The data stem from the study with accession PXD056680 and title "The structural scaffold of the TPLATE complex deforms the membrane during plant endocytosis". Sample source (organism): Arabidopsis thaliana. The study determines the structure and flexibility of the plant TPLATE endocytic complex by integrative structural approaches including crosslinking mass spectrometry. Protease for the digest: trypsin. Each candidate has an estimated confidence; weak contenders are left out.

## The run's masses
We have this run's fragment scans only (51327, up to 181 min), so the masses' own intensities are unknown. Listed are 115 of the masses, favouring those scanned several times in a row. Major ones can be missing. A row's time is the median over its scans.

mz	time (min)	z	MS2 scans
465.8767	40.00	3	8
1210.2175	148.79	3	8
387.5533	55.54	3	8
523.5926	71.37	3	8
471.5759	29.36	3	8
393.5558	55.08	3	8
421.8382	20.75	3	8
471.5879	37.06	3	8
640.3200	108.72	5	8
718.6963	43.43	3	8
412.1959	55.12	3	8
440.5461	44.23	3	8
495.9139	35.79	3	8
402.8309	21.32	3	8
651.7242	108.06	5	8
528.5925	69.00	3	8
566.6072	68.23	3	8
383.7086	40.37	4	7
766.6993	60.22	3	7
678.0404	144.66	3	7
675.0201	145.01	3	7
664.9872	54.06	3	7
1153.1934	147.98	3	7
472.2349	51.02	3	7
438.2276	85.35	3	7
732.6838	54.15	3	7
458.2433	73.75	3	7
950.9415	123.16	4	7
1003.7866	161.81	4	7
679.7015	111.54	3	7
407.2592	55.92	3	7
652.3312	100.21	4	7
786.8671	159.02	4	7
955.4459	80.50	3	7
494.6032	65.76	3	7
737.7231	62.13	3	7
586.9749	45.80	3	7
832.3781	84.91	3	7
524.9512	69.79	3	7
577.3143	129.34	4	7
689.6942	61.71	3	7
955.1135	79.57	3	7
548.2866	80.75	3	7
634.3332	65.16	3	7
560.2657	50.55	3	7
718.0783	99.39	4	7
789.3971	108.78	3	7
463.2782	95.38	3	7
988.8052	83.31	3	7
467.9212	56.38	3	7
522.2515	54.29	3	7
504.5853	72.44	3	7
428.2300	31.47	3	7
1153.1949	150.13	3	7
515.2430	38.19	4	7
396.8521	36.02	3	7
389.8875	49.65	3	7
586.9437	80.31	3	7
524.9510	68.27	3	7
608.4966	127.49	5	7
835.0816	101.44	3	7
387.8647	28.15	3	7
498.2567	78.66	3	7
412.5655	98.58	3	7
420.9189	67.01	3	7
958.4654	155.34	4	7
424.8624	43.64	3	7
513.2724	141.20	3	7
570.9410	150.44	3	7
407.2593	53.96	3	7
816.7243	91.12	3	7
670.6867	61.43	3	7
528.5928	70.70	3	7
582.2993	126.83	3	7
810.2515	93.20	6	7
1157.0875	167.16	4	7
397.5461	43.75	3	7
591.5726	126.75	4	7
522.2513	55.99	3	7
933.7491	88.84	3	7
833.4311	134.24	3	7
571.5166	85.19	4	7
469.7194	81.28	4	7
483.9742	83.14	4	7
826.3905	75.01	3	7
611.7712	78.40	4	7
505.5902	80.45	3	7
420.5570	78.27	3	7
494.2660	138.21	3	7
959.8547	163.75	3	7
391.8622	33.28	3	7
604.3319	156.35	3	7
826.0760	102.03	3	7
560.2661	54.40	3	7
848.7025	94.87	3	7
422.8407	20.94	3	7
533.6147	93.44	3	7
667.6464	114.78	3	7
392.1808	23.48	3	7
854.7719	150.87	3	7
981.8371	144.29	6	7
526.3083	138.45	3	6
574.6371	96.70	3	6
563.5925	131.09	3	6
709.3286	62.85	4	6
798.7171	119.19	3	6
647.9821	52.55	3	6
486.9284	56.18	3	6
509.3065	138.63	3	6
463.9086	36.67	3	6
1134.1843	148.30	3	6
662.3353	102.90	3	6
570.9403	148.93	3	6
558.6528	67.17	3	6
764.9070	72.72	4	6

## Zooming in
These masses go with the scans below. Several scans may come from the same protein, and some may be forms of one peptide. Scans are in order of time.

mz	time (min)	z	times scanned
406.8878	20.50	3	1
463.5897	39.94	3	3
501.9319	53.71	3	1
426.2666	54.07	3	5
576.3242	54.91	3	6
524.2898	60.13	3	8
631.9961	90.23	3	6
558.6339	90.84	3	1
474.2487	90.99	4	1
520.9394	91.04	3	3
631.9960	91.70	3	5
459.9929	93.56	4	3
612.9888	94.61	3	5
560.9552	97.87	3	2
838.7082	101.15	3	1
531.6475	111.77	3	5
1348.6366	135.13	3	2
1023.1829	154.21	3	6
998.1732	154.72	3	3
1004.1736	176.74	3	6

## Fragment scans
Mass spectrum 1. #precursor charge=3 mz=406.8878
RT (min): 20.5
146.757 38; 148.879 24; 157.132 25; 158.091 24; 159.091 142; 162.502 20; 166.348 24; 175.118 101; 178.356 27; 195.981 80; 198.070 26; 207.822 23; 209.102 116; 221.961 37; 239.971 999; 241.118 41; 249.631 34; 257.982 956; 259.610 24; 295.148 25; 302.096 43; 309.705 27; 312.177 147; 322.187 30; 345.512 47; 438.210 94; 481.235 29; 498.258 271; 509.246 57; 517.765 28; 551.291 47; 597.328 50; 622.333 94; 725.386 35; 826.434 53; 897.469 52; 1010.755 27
Shortlist:
* IAHATGAVWHR	firm
Source protein: Transducin/WD40 repeat-like superfamily protein (TWD40-2, F4KIH8)
Labelled peaks: 157.13 [a2]; 158.09 [y1-NH3]; 159.09 [imm W]; 175.12 [y1]; 241.12 [y3-NH3++]; 249.63 [y3++]; 295.15 [y2-NH3]; 312.18 [y2]; 322.19 [b3]; 345.51 [y9+++]; 481.24 [y3-NH3]; 498.26 [y3]; 509.25 [y9-NH3++]; 517.77 [y9++]; 551.29 [b6]; 597.33 [y4]; 622.33 [b7]; 725.39 [y6]; 826.43 [y7]; 897.47 [y8]

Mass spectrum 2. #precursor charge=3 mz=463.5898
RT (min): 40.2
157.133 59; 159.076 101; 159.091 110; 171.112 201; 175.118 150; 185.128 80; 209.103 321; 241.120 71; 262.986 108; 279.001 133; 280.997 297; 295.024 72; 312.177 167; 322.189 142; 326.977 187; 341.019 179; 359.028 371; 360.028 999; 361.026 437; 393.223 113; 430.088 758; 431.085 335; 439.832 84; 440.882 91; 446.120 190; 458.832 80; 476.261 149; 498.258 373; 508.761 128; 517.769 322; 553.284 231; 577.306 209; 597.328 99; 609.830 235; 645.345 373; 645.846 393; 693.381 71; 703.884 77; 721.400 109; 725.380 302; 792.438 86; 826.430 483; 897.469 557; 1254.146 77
Relative to scan 1, this peptide measures about 170.11 Da heavier. Shared peaks include scan 1's y1, y2, y3, y4, y6, y7, y8 and y9++. Shifted by that mass: that scan's b6 to 721.40 (b8 here), b7 to 792.44 (b9 here).
Shortlist:
* VAIAHATGAVWHR	firm
Source protein: Transducin/WD40 repeat-like superfamily protein (TWD40-2, F4KIH8)
Labelled peaks: 159.09 [imm W]; 171.11 [b2]; 175.12 [y1]; 241.12 [y3-NH3++]; 312.18 [y2]; 322.19 [internal-IAH]; 393.22 [internal-AIAH]; 498.26 [y3]; 508.76 [y9-H2O++]; 517.77 [y9++]; 553.28 [y10++]; 597.33 [y4]; 609.83 [y11++]; 645.35 [y12++]; 645.85 [y12++ isotope]; 721.40 [b8]; 725.38 [y6]; 792.44 [b9]; 826.43 [y7]; 897.47 [y8]

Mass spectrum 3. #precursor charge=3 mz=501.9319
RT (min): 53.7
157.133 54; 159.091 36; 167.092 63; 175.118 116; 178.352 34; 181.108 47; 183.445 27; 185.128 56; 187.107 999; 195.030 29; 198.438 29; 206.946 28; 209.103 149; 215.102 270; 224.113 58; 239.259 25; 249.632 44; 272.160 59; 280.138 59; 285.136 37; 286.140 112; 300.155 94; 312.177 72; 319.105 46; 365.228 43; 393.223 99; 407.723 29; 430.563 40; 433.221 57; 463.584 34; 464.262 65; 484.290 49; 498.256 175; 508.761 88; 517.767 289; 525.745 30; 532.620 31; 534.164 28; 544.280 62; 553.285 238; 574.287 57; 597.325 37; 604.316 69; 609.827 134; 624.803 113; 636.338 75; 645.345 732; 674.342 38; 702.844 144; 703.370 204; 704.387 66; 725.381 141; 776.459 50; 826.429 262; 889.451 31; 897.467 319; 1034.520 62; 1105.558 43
Against scan 2, this peptide measures about 115.03 Da heavier. Shared peaks include that scan's y4, y6, y7, y8, y9++, y10++, y11++ and y12++. Moved by the same mass: scan 2's b2 to 286.14 (b3 here).
Shortlist:
* DVAIAHATGAVWHR	firm
Source protein: Transducin/WD40 repeat-like superfamily protein (TWD40-2, F4KIH8)
Labelled peaks: 157.13 [internal-AI-CO]; 159.09 [imm W]; 175.12 [y1]; 181.11 [internal-AH-CO]; 185.13 [internal-AI]; 187.11 [a2]; 209.10 [internal-AH]; 215.10 [b2]; 249.63 [y3++]; 280.14 [internal-AHA]; 286.14 [b3]; 312.18 [y2]; 393.22 [internal-AIAH]; 430.56 [y12+++]; 498.26 [y3]; 508.76 [y9-H2O++]; 517.77 [y9++]; 544.28 [y10-H2O++]; 553.29 [y10++]; 597.33 [y4]; 609.83 [y11++]; 636.34 [y12-H2O++]; 645.35 [y12++]; 725.38 [y6]; 826.43 [y7]; 889.45 [b10-H2O]; 897.47 [y8]; 1034.52 [y9]; 1105.56 [y10]

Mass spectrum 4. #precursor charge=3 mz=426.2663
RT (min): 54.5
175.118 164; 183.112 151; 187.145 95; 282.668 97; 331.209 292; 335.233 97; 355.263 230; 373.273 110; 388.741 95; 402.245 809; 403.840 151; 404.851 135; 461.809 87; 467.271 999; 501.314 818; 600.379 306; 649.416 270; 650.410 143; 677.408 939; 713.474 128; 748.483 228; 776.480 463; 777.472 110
Shortlist:
* (cam)-RPVGPLVVAGVR	fair
Source protein: Transducin/WD40 repeat-like superfamily protein (TWD40-2, F4KIH8), if the peptide is right
Labelled peaks: 175.12 [y1]; 282.67 [b5++]; 331.21 [y3]; 388.74 [b7++]; 402.25 [y4]; 467.27 [b4]; 501.31 [y5]; 600.38 [y6]; 649.42 [a6]; 677.41 [b6]; 748.48 [a7]; 776.48 [b7]

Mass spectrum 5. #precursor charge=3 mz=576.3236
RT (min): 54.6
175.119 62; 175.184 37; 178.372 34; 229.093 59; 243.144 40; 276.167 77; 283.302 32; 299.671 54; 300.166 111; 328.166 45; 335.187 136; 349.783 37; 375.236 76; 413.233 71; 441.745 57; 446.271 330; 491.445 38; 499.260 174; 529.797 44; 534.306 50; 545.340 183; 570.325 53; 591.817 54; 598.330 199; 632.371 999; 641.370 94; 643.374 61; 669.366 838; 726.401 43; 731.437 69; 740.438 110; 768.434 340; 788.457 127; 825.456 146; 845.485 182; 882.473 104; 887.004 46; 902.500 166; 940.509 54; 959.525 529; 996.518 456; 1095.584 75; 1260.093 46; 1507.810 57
Shortlist:
* RVNEVAVGGGGVSVAVTR	firm
Source protein: Transducin/WD40 repeat-like superfamily protein (TWD40-2, F4KIH8)
Labelled peaks: 175.12 [y1]; 229.09 [internal-GGGG]; 276.17 [y2]; 299.67 [b5++]; 335.19 [b6++]; 375.24 [y3]; 413.23 [b8++]; 441.75 [b9++]; 446.27 [y4]; 499.26 [b4]; 529.80 [y12++]; 545.34 [y5]; 570.33 [p-H2O+++]; 591.82 [b13++]; 598.33 [b5]; 632.37 [y6]; 641.37 [a6]; 669.37 [b6]; 726.40 [b16++]; 731.44 [y7]; 740.44 [a7]; 768.43 [b7]; 788.46 [y8]; 825.46 [b8]; 845.49 [y9]; 882.47 [b9]; 902.50 [y10]; 959.53 [y11]; 996.52 [b11]; 1095.58 [b12]

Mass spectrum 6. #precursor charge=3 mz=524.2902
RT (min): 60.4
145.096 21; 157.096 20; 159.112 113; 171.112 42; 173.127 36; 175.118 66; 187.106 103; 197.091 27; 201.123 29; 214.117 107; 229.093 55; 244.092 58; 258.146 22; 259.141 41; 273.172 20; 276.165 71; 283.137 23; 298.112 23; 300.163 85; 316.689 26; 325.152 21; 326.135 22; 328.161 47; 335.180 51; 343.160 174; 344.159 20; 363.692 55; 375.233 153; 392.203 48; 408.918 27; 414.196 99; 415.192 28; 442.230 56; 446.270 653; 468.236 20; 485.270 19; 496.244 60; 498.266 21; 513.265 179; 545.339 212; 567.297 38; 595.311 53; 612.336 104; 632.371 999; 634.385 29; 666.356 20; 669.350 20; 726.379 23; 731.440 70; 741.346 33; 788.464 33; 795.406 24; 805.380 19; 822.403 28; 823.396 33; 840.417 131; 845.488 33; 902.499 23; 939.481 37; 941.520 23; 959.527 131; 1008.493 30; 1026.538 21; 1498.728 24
Relative to scan 5, the neutral mass is about 156.10 Da lighter. Recurring here: scan 5's y4, y5, y6, y7, y8, y9, y10 and y11. Moved by the same mass: that scan's b4 to 343.16 (b3 here), b5 to 442.23 (b4 here), b6 to 513.27 (b5 here), b7 to 612.34 (b6 here), b8 to 669.35 (b7 here).
Shortlist:
* VNEVAVGGGGVSVAVTR	firm
Source protein: Transducin/WD40 repeat-like superfamily protein (TWD40-2, F4KIH8)
Labelled peaks: 157.10 [internal-VG]; 159.11 [internal-VS-CO]; 171.11 [internal-VA]; 173.13 [internal-VT-CO]; 175.12 [y1]; 187.11 [internal-VS]; 197.09 [b2-NH3]; 201.12 [internal-VT]; 214.12 [b2]; 229.09 [internal-GGGG]; 244.09 [internal-NE]; 258.15 [internal-SVA]; 259.14 [y2-NH3]; 273.17 [y5++]; 276.17 [y2]; 316.69 [y6++]; 325.15 [b3-H2O]; 326.14 [b3-NH3]; 343.16 [b3]; 375.23 [y3]; 414.20 [internal-NEVA]; 442.23 [b4]; 446.27 [y4]; 485.27 [a5]; 496.24 [b5-NH3]; 513.27 [b5]; 545.34 [y5]; 595.31 [b6-NH3]; 612.34 [b6]; 632.37 [y6]; 669.35 [b7]; 726.38 [b8]; 731.44 [y7]; 788.46 [y8]; 822.40 [b10-H2O]; 823.40 [b10-NH3]; 840.42 [b10]; 845.49 [y9]; 902.50 [y10]; 939.48 [b11]; 941.52 [y11-H2O]; 959.53 [y11]; 1008.49 [b12-H2O]

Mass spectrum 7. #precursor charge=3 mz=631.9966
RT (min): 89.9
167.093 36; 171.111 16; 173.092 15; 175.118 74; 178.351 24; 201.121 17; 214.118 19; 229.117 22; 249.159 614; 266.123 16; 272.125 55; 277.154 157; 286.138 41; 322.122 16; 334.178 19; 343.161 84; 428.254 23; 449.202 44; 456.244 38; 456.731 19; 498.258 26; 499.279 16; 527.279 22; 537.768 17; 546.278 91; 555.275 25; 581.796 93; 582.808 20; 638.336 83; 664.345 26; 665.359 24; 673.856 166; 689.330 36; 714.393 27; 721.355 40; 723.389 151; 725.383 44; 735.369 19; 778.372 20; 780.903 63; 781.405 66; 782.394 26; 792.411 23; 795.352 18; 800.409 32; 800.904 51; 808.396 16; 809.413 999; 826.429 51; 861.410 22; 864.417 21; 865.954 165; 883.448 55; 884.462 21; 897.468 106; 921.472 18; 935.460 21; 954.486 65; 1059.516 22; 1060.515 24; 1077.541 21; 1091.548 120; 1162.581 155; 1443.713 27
Shortlist:
* YLGDVAIAHATGAVWH(cam)R	tentative
* YLGDVAIAH(cam)ATGAVWHR	speculative
Same sequence; the site is what is uncertain.
Source protein: Transducin/WD40 repeat-like superfamily protein (TWD40-2, F4KIH8), if the peptide is right
Labelled peaks, assuming the first: 171.11 [internal-LG]; 173.09 [internal-AT]; 175.12 [y1]; 249.16 [a2]; 272.13 [internal-GDV]; 277.15 [b2]; 286.14 [internal-LGD]; 334.18 [b3]; 343.16 [internal-GDVA]; 449.20 [b4]; 537.77 [y9-NH3++]; 546.28 [y9++]; 555.28 [y3]; 581.80 [y10++]; 638.34 [y11++]; 673.86 [y12++]; 723.39 [y13++]; 725.38 [y5]; 780.90 [y14++]; 781.41 [y14++ isotope]; 800.41 [y15-H2O++]; 800.90 [y15-NH3++]; 809.41 [y15++]; 865.95 [y16++]; 883.45 [y7]; 954.49 [y8]; 1091.55 [y9]; 1162.58 [y10]

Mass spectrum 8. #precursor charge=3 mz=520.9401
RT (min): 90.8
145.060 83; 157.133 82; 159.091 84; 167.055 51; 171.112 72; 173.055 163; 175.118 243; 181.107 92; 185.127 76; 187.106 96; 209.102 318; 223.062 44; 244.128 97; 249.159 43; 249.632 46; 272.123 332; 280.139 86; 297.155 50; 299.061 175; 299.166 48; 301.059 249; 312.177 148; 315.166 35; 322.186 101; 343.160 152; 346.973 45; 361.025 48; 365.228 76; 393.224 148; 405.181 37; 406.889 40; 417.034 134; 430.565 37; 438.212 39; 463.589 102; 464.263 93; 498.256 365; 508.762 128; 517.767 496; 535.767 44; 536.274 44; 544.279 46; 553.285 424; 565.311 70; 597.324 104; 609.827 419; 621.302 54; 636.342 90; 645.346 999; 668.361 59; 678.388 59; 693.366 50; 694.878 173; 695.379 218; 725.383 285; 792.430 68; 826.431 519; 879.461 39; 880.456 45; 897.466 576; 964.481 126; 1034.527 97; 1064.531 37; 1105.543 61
Against scan 3, this peptide measures about 57.02 Da heavier. The peaks in common include scan 3's y7, y8, y9, y9++, y10++, y11++, y12++ and y12+++. Moved by the same mass: that scan's b2 to 272.12 (b3 here), b3 to 343.16 (b4 here).
Shortlist:
* GDVAIAHATGAVWHR	firm
Source protein: Transducin/WD40 repeat-like superfamily protein (TWD40-2, F4KIH8)
Labelled peaks: 145.06 [a2]; 157.13 [internal-AI-CO]; 159.09 [imm W]; 171.11 [internal-VA]; 173.06 [b2]; 175.12 [y1]; 181.11 [internal-AH-CO]; 185.13 [internal-AI]; 209.10 [internal-AH]; 244.13 [a3]; 249.63 [y3++]; 272.12 [b3]; 280.14 [internal-AHA]; 299.17 [y4++]; 312.18 [y2]; 315.17 [a4]; 322.19 [internal-IAH]; 343.16 [b4]; 393.22 [internal-AIAH]; 430.57 [y12+++]; 463.59 [y13+++]; 498.26 [y3]; 508.76 [y9-H2O++]; 517.77 [y9++]; 544.28 [y10-H2O++]; 553.29 [y10++]; 597.32 [y4]; 609.83 [y11++]; 636.34 [y12-H2O++]; 645.35 [y12++]; 668.36 [y5]; 694.88 [y13++]; 695.38 [y13++ isotope]; 725.38 [y6]; 826.43 [y7]; 879.46 [y8-H2O]; 897.47 [y8]; 964.48 [b11]; 1034.53 [y9]

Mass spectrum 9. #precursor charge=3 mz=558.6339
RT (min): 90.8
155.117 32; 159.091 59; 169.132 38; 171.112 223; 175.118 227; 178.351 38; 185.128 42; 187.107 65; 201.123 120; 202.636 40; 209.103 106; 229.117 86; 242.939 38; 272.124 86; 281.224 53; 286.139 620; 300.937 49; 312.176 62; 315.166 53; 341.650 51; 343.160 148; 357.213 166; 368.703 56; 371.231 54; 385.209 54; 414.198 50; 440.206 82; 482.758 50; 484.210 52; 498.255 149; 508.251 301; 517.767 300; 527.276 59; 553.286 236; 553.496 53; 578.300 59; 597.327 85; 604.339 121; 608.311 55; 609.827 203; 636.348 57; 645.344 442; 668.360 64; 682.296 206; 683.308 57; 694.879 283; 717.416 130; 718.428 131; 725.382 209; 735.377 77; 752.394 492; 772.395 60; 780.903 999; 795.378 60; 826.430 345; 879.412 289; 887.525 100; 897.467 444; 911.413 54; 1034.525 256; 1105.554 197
Compared with scan 8, this peptide measures about 113.08 Da heavier. The peaks in common include that scan's y7, y8, y9, y9++, y10++, y11++, y12++ and y13++. Moved by the same mass: scan 8's b2 to 286.14 (b3 here), b3 to 385.21 (b4 here).
Shortlist:
* LGDVAIAHATGAVWHR	firm
Source protein: Transducin/WD40 repeat-like superfamily protein (TWD40-2, F4KIH8)
Labelled peaks: 159.09 [imm W]; 171.11 [b2]; 175.12 [y1]; 185.13 [internal-AI]; 209.10 [internal-AH]; 272.12 [internal-GDV]; 286.14 [b3]; 312.18 [y2]; 343.16 [internal-GDVA]; 357.21 [a4]; 385.21 [b4]; 498.26 [y3]; 517.77 [y9++]; 553.29 [y10++]; 597.33 [y4]; 609.83 [y11++]; 645.34 [y12++]; 668.36 [y5]; 694.88 [y13++]; 725.38 [y6]; 752.39 [y14++]; 772.40 [y15-NH3++]; 780.90 [y15++]; 826.43 [y7]; 897.47 [y8]; 1034.53 [y9]; 1105.55 [y10]

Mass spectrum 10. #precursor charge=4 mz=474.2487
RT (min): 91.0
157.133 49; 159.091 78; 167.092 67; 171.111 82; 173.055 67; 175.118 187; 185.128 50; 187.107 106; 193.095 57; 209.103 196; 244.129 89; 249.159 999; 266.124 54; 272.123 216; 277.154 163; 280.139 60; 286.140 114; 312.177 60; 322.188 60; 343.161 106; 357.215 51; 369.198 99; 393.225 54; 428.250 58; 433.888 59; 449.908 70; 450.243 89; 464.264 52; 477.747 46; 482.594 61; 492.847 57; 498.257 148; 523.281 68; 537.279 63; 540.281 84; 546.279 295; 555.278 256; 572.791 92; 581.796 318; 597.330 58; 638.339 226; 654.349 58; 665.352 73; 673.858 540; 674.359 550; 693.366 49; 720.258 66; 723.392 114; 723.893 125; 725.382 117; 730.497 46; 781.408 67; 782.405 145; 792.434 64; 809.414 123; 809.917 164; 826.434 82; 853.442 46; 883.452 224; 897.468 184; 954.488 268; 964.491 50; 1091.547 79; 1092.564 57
Shortlist:
* YLGDVAIAHATGAVWH(cam)R	fair
Source protein: Transducin/WD40 repeat-like superfamily protein (TWD40-2, F4KIH8), if the peptide is right
Labelled peaks: 157.13 [internal-AI-CO]; 159.09 [imm W]; 171.11 [internal-LG]; 173.06 [internal-GD]; 175.12 [y1]; 185.13 [internal-AI]; 209.10 [internal-AH]; 249.16 [a2]; 272.12 [internal-GDV]; 277.15 [b2]; 280.14 [internal-AHA]; 286.14 [internal-LGD]; 322.19 [internal-IAH]; 343.16 [internal-GDVA]; 369.20 [y2]; 393.23 [internal-AIAH]; 477.75 [y8++]; 482.59 [y13+++]; 546.28 [y9++]; 555.28 [y3]; 572.79 [y10-H2O++]; 581.80 [y10++]; 638.34 [y11++]; 654.35 [y4]; 673.86 [y12++]; 674.36 [y12++ isotope]; 723.39 [y13++]; 723.89 [y13++ isotope]; 725.38 [y5]; 782.41 [y6]; 809.41 [y15++]; 809.92 [y15++ isotope]; 883.45 [y7]; 954.49 [y8]; 1091.55 [y9]

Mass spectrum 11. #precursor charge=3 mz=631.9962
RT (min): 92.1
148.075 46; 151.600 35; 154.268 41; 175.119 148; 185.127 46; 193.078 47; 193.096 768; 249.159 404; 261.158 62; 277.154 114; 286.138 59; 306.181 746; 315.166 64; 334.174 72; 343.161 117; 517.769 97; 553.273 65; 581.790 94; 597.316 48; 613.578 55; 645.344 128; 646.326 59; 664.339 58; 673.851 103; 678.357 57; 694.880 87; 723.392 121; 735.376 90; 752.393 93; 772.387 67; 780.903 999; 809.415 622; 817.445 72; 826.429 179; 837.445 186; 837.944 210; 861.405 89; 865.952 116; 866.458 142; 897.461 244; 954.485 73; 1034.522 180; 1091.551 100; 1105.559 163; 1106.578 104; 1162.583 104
Shortlist:
* (cam)-YLGDVAIAHATGAVWHR	speculative
* YLGD(cam)VAIAHATGAVWHR	speculative
Same sequence; the site is what is uncertain.
Source protein: Transducin/WD40 repeat-like superfamily protein (TWD40-2, F4KIH8), if the peptide is right
Labelled peaks, assuming the first: 175.12 [y1]; 185.13 [internal-AI]; 193.10 [a1]; 286.14 [internal-LGD]; 306.18 [a2]; 334.17 [b2]; 343.16 [internal-GDVA]; 517.77 [y9++]; 597.32 [y4]; 645.34 [y12++]; 694.88 [y13++]; 752.39 [y14++]; 772.39 [y15-NH3++]; 780.90 [y15++]; 826.43 [y7]; 837.45 [y16++]; 837.94 [y16++ isotope]; 897.46 [y8]; 1034.52 [y9]; 1105.56 [y10]

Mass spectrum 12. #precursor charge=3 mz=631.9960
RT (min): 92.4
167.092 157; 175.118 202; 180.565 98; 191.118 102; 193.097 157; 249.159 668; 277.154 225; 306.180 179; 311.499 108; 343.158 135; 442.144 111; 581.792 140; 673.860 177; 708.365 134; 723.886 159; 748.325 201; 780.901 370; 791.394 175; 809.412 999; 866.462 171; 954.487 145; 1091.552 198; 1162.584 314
Shortlist:
* YLGDVAIAHATGAVWH(cam)R	speculative
Source protein: Transducin/WD40 repeat-like superfamily protein (TWD40-2, F4KIH8), if the peptide is right
Labelled peaks: 175.12 [y1]; 249.16 [a2]; 277.15 [b2]; 306.18 [a3]; 343.16 [internal-GDVA]; 581.79 [y10++]; 673.86 [y12++]; 708.37 [y5-NH3]; 780.90 [y14++]; 809.41 [y15++]; 954.49 [y8]; 1091.55 [y9]; 1162.58 [y10]

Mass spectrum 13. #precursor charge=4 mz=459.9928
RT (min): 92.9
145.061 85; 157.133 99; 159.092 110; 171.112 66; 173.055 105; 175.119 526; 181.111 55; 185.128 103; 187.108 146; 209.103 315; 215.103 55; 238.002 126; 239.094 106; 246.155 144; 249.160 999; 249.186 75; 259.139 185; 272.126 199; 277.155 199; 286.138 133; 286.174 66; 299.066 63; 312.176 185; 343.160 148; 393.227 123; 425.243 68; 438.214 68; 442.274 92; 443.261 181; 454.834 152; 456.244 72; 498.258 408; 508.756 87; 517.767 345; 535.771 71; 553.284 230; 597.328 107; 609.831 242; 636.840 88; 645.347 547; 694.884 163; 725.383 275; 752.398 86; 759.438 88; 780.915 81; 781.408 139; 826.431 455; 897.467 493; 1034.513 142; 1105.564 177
Compared with scan 9, the neutral mass is about 163.06 Da heavier. Recurring here: that scan's y9++, y10, y10++, y11++, y12++, y13++, y14++ and y15++.
Shortlist:
* YLGDVAIAHATGAVWHR	firm
Source protein: Transducin/WD40 repeat-like superfamily protein (TWD40-2, F4KIH8)
Labelled peaks: 145.06 [internal-GD-CO]; 157.13 [internal-AI-CO]; 159.09 [imm W]; 171.11 [internal-LG]; 173.06 [internal-GD]; 175.12 [y1]; 185.13 [internal-AI]; 187.11 [internal-DV-CO]; 209.10 [internal-AH]; 215.10 [internal-DV]; 249.16 [a2]; 259.14 [b2-H2O]; 272.13 [internal-GDV]; 277.16 [b2]; 286.14 [internal-LGD]; 312.18 [y2]; 343.16 [internal-GDVA]; 393.23 [internal-AIAH]; 498.26 [y3]; 508.76 [y9-H2O++]; 517.77 [y9++]; 553.28 [y10++]; 597.33 [y4]; 609.83 [y11++]; 636.84 [y12-NH3++]; 645.35 [y12++]; 694.88 [y13++]; 725.38 [y6]; 752.40 [y14++]; 780.92 [y15++]; 826.43 [y7]; 897.47 [y8]; 1034.51 [y9]; 1105.56 [y10]

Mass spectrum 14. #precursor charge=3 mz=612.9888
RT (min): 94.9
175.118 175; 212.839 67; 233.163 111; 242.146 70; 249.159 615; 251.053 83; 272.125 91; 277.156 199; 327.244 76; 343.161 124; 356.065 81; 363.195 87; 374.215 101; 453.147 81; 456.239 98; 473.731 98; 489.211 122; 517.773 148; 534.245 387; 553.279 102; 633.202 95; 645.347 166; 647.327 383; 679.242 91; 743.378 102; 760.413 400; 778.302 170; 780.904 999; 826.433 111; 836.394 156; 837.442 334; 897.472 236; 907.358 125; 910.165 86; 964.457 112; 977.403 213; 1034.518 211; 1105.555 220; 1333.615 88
Same neutral mass as scan 13, in a different charge state, but 2 min later. The peaks in common include scan 13's y7, y8, y9, y9++, y10, y10++, y12++ and y15++.
Shortlist:
* YLGDVAIAHATGAVWHR	firm
Source protein: Transducin/WD40 repeat-like superfamily protein (TWD40-2, F4KIH8)
Labelled peaks: 175.12 [y1]; 249.16 [a2]; 272.13 [internal-GDV]; 277.16 [b2]; 343.16 [internal-GDVA]; 363.20 [y6++]; 517.77 [y9++]; 553.28 [y10++]; 645.35 [y12++]; 743.38 [y14-H2O++]; 780.90 [y15++]; 826.43 [y7]; 837.44 [y16++]; 897.47 [y8]; 1034.52 [y9]; 1105.56 [y10]

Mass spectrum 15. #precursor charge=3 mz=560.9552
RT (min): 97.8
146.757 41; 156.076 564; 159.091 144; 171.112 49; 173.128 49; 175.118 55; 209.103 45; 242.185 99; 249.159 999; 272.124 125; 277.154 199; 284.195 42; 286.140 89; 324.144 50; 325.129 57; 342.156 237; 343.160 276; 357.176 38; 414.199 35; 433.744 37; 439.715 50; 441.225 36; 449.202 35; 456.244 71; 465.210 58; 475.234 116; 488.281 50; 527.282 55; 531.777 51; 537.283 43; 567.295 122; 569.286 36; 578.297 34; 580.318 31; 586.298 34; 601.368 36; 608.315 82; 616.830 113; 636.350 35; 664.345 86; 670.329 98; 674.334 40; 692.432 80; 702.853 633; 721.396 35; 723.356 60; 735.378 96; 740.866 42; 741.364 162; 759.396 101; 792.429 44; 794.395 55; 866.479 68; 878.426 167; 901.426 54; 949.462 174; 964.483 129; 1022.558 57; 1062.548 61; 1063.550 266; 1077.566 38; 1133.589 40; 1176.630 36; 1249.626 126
Against scan 13, the neutral mass is about 156.10 Da lighter. The peaks in common include scan 13's b2. Moved by the same mass: scan 13's y2 to 156.08 (y1 here), y3 to 342.16 (y2 here), y4 to 441.23 (y3 here), y6 to 569.29 (y5 here), y7 to 670.33 (y6 here).
Shortlist:
* YLGDVAIAHATGAVWH	firm
Source protein: Transducin/WD40 repeat-like superfamily protein (TWD40-2, F4KIH8)
Labelled peaks: 156.08 [y1]; 159.09 [imm W]; 171.11 [internal-LG]; 209.10 [internal-AH]; 249.16 [a2]; 272.12 [internal-GDV]; 277.15 [b2]; 284.20 [internal-VAI]; 286.14 [internal-LGD]; 324.14 [y2-H2O]; 342.16 [y2]; 343.16 [internal-GDVA]; 439.72 [y8++]; 441.23 [y3]; 449.20 [b4]; 475.23 [y9++]; 531.78 [y10++]; 567.30 [y11++]; 569.29 [y5]; 616.83 [y12++]; 670.33 [y6]; 702.85 [y14++]; 723.36 [y7-H2O]; 741.36 [y7]; 759.40 [y15++]; 878.43 [y8]; 949.46 [y9]; 1062.55 [y10]; 1133.59 [y11]

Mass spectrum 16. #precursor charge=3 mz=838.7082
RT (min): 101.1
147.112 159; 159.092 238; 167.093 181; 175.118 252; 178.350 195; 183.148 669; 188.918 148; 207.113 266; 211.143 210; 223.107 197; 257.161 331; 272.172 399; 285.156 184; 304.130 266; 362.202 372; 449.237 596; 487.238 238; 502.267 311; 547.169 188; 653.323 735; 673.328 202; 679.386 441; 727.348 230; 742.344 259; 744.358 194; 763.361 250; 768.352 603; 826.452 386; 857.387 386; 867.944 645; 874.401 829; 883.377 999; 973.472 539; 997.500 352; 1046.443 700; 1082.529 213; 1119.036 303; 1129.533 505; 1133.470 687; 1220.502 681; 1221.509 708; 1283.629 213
Shortlist:
* PLSGFGNSNVSSFSSYDDGFSSQK	firm
Source protein: Transducin/WD40 repeat-like superfamily protein (TWD40-2, F4KIH8)
Labelled peaks: 147.11 [y1]; 183.15 [a2]; 211.14 [b2]; 257.16 [y2-H2O]; 362.20 [y3]; 449.24 [y4]; 502.27 [b5]; 653.32 [y6]; 673.33 [b7]; 742.34 [b8-H2O]; 768.35 [y7]; 874.40 [b9]; 883.38 [y8]; 973.47 [b10]; 1046.44 [y9]; 1129.53 [b12-H2O]; 1133.47 [y10]; 1220.50 [y11]; 1221.51 [y11 isotope]

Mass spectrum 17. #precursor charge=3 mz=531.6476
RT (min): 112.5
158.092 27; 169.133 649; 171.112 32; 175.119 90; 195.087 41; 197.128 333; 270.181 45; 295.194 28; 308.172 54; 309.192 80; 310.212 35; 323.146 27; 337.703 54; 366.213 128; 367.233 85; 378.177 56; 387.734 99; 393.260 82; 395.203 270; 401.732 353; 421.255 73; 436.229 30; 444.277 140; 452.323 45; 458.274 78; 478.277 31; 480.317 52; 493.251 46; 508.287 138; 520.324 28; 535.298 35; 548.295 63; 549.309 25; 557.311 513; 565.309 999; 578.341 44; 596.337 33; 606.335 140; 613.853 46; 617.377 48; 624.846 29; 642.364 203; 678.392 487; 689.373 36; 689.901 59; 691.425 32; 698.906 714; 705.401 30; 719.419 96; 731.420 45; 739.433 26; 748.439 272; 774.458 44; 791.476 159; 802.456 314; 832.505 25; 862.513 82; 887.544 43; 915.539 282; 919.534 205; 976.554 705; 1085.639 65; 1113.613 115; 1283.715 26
Shortlist:
* PVIGLHGGALLGIGYR	firm
Source protein: Transducin/WD40 repeat-like superfamily protein (TWD40-2, F4KIH8)
Labelled peaks: 158.09 [y1-NH3]; 169.13 [a2]; 171.11 [internal-IG]; 175.12 [y1]; 195.09 [internal-HG]; 197.13 [b2]; 270.18 [internal-VIG]; 308.17 [internal-GLH]; 309.19 [b6++]; 310.21 [b3]; 323.15 [internal-HGGA]; 337.70 [b7++]; 366.21 [b8++]; 367.23 [b4]; 378.18 [y3-NH3]; 395.20 [y3]; 401.73 [b9++]; 421.26 [internal-IGLH]; 452.32 [a5]; 458.27 [b10++]; 480.32 [b5]; 508.29 [y4]; 557.31 [y11++]; 565.31 [y5]; 613.85 [y12++]; 617.38 [b6]; 642.36 [y13++]; 678.39 [y6]; 698.91 [y14++]; 731.42 [b8]; 748.44 [y15++]; 774.46 [a9]; 791.48 [y7]; 802.46 [b9]; 862.51 [y8]; 887.54 [a10]; 915.54 [b10]; 919.53 [y9]; 976.55 [y10]; 1085.64 [b12]; 1113.61 [y11]; 1283.72 [y13]

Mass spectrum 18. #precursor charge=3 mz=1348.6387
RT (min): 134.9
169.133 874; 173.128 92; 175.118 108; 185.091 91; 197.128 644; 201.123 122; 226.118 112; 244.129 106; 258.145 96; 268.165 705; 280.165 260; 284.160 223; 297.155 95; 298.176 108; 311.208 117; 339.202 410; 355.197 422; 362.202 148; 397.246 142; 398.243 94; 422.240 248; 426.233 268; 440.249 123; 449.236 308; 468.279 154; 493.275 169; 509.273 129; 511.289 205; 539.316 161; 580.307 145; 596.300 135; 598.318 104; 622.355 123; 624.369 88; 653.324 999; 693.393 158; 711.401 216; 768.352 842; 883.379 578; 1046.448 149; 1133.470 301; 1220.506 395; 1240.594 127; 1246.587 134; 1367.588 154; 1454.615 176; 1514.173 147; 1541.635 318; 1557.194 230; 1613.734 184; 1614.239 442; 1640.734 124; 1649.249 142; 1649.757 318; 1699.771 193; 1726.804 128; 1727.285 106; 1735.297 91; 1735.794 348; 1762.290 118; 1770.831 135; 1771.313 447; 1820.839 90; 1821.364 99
Shortlist: unidentified

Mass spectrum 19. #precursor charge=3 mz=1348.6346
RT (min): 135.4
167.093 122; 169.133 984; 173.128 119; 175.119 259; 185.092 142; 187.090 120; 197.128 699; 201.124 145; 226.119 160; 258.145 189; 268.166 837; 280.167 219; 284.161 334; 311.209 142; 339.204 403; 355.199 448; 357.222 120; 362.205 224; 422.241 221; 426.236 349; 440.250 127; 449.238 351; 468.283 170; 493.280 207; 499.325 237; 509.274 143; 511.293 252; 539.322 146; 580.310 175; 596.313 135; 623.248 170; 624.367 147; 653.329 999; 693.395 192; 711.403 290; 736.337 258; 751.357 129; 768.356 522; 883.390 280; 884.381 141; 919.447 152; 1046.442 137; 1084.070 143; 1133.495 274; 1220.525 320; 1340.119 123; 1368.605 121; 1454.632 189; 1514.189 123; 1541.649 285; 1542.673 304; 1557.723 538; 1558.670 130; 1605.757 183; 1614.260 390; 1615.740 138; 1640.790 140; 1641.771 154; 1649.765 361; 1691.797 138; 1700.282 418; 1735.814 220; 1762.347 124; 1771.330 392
Shortlist: no peptide assigned

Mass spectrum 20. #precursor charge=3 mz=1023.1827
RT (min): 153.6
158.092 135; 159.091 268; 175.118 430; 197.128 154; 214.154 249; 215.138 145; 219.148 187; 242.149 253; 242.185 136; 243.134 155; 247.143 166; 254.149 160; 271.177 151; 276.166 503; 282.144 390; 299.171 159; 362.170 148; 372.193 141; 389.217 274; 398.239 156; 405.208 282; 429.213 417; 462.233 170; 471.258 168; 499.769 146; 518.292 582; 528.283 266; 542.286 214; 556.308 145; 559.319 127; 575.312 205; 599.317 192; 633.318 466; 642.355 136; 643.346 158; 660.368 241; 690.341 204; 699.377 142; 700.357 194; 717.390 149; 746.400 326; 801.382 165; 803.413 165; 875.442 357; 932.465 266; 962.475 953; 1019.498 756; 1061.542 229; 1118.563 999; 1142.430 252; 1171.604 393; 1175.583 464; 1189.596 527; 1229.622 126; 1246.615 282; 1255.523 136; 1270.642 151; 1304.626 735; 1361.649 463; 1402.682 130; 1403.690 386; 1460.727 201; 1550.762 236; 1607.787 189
Shortlist: not identified

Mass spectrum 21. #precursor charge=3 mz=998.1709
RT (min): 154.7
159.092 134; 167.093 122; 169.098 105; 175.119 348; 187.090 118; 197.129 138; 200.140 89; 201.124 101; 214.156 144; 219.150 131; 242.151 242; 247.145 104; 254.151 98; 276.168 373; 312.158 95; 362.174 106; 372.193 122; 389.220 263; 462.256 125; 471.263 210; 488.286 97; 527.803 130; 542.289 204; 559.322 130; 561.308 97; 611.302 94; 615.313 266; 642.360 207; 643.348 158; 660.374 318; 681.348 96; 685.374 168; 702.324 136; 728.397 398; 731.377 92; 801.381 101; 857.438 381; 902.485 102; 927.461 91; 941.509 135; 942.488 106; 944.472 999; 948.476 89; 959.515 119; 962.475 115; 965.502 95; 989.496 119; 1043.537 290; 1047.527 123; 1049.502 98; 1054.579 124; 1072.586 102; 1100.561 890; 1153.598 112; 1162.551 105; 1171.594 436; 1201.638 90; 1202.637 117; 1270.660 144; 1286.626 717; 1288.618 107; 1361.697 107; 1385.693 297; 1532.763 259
Shortlist:
* QLFVATPTTIEC(cam)VFVDAGVSEID(-h2o)IETR	fair
* QLFVATPTTIEC(cam)VFVDAGVSEIDIE(-h2o)TR	speculative
Same sequence; the site is what is uncertain.
Source protein: Transducin/WD40 repeat-like superfamily protein (TWD40-2, F4KIH8)
Labelled peaks, assuming the first: 175.12 [y1]; 214.16 [a2]; 219.15 [internal-FV-CO]; 242.15 [b2]; 247.15 [internal-FV]; 276.17 [y2]; 362.17 [internal-FVD]; 372.19 [b3-NH3]; 389.22 [b3]; 471.26 [b4-NH3]; 488.29 [b4]; 559.32 [b5]; 615.31 [y5]; 642.36 [b6-H2O]; 643.35 [b6-NH3]; 660.37 [b6]; 728.40 [y6]; 857.44 [y7]; 941.51 [b9-H2O]; 942.49 [b9-NH3]; 944.47 [y8]; 959.52 [b9]; 1043.54 [y9]; 1100.56 [y10]; 1153.60 [y11-H2O]; 1171.59 [y11]; 1201.64 [b11]; 1202.64 [b11 isotope]; 1286.63 [y12]; 1361.70 [b12]; 1385.69 [y13]; 1532.76 [y14]

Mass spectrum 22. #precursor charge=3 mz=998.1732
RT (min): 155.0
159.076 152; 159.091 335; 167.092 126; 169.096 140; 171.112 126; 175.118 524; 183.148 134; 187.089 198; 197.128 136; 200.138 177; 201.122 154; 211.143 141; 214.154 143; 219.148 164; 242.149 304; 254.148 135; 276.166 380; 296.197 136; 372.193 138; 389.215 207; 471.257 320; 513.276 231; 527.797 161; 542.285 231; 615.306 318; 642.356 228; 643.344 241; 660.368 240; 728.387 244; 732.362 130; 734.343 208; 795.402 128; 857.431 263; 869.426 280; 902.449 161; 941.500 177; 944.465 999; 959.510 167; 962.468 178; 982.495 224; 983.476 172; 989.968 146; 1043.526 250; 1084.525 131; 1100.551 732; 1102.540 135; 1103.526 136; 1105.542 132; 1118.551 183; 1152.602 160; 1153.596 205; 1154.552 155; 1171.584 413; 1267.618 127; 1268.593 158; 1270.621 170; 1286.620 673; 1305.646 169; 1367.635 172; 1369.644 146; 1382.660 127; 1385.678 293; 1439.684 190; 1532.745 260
Shortlist:
* QLFVATPTTIEC(cam)VFVDAGVSEID(-h2o)IETR	fair
* QLFVATPTTIEC(cam)VFVDAGVSEIDIE(-h2o)TR	speculative
Same sequence; the site is what is uncertain.
Source protein: Transducin/WD40 repeat-like superfamily protein (TWD40-2, F4KIH8)
Labelled peaks, assuming the first: 171.11 [internal-VA]; 175.12 [y1]; 214.15 [a2]; 242.15 [b2]; 276.17 [y2]; 372.19 [b3-NH3]; 389.22 [b3]; 471.26 [b4-NH3]; 542.29 [b5-NH3]; 615.31 [y5]; 642.36 [b6-H2O]; 643.34 [b6-NH3]; 660.37 [b6]; 728.39 [y6]; 857.43 [y7]; 941.50 [b9-H2O]; 944.47 [y8]; 959.51 [b9]; 1043.53 [y9]; 1100.55 [y10]; 1118.55 [y20++]; 1153.60 [y11-H2O]; 1154.55 [y11-NH3]; 1171.58 [y11]; 1268.59 [y12-H2O]; 1286.62 [y12]; 1385.68 [y13]; 1532.75 [y14]

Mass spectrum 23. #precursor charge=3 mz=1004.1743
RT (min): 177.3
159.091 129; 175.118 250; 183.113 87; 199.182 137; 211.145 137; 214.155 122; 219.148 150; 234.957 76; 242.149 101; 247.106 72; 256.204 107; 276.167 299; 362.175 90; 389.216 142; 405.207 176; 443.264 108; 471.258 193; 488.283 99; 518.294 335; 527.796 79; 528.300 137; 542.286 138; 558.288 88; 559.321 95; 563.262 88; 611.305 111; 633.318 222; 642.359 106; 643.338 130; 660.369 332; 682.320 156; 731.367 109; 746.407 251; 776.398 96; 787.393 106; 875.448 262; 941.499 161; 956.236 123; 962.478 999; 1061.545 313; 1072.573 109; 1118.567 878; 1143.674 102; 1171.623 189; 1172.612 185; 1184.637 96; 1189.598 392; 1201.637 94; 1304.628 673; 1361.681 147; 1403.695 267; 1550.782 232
Shortlist:
* QLFVATPTTIEC(cam)VFVDAGVSEIDIETR	firm
Source protein: Transducin/WD40 repeat-like superfamily protein (TWD40-2, F4KIH8)
Labelled peaks: 175.12 [y1]; 214.16 [a2]; 242.15 [b2]; 276.17 [y2]; 389.22 [b3]; 405.21 [y3]; 471.26 [b4-NH3]; 488.28 [b4]; 518.29 [y4]; 559.32 [b5]; 633.32 [y5]; 642.36 [b6-H2O]; 643.34 [b6-NH3]; 660.37 [b6]; 746.41 [y6]; 875.45 [y7]; 941.50 [b9-H2O]; 962.48 [y8]; 1061.55 [y9]; 1118.57 [y10]; 1189.60 [y11]; 1201.64 [b11]; 1304.63 [y12]; 1361.68 [b12]; 1403.70 [y13]; 1550.78 [y14]

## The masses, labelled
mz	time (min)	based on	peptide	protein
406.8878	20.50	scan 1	IAHATGAVWHR	TWD40-2
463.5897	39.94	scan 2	VAIAHATGAVWHR	TWD40-2
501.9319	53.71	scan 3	DVAIAHATGAVWHR	TWD40-2
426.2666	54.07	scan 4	(cam)-RPVGPLVVAGVR (uncertain)	TWD40-2, if the peptide is right
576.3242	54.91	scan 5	RVNEVAVGGGGVSVAVTR	TWD40-2
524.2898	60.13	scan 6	VNEVAVGGGGVSVAVTR	TWD40-2
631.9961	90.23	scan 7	YLGDVAIAHATGAVWH(cam)R (uncertain)	TWD40-2, if the peptide is right
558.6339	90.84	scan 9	LGDVAIAHATGAVWHR	TWD40-2
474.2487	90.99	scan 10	YLGDVAIAHATGAVWH(cam)R (uncertain)	TWD40-2, if the peptide is right
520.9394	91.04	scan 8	GDVAIAHATGAVWHR	TWD40-2
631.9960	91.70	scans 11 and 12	(cam)-YLGDVAIAHATGAVWHR (only a guess)	TWD40-2, if the peptide is right
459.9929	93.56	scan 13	YLGDVAIAHATGAVWHR	TWD40-2
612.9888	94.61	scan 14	YLGDVAIAHATGAVWHR	TWD40-2
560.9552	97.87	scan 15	YLGDVAIAHATGAVWH	TWD40-2
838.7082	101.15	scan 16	PLSGFGNSNVSSFSSYDDGFSSQK	TWD40-2
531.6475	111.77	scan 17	PVIGLHGGALLGIGYR	TWD40-2
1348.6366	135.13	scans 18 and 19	unknown	-
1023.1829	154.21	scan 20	unknown	-
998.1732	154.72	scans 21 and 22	QLFVATPTTIEC(cam)VFVDAGVSEID(-h2o)IETR (site uncertain)	TWD40-2
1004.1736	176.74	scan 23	QLFVATPTTIEC(cam)VFVDAGVSEIDIETR	TWD40-2

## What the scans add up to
- Scans 1, 2, 3, 5, 6, 8, 9, 13, 14, 15, 16, 17, 21, 22 and 23: 12 peptides of Transducin/WD40 repeat-like superfamily protein (TWD40-2, F4KIH8). These scans cover residues 600-615, 635-658, 716-732, 734-760 and 841-858 of its 1377 residues. Scans 4, 7, 10, 11 and 12 may belong here too.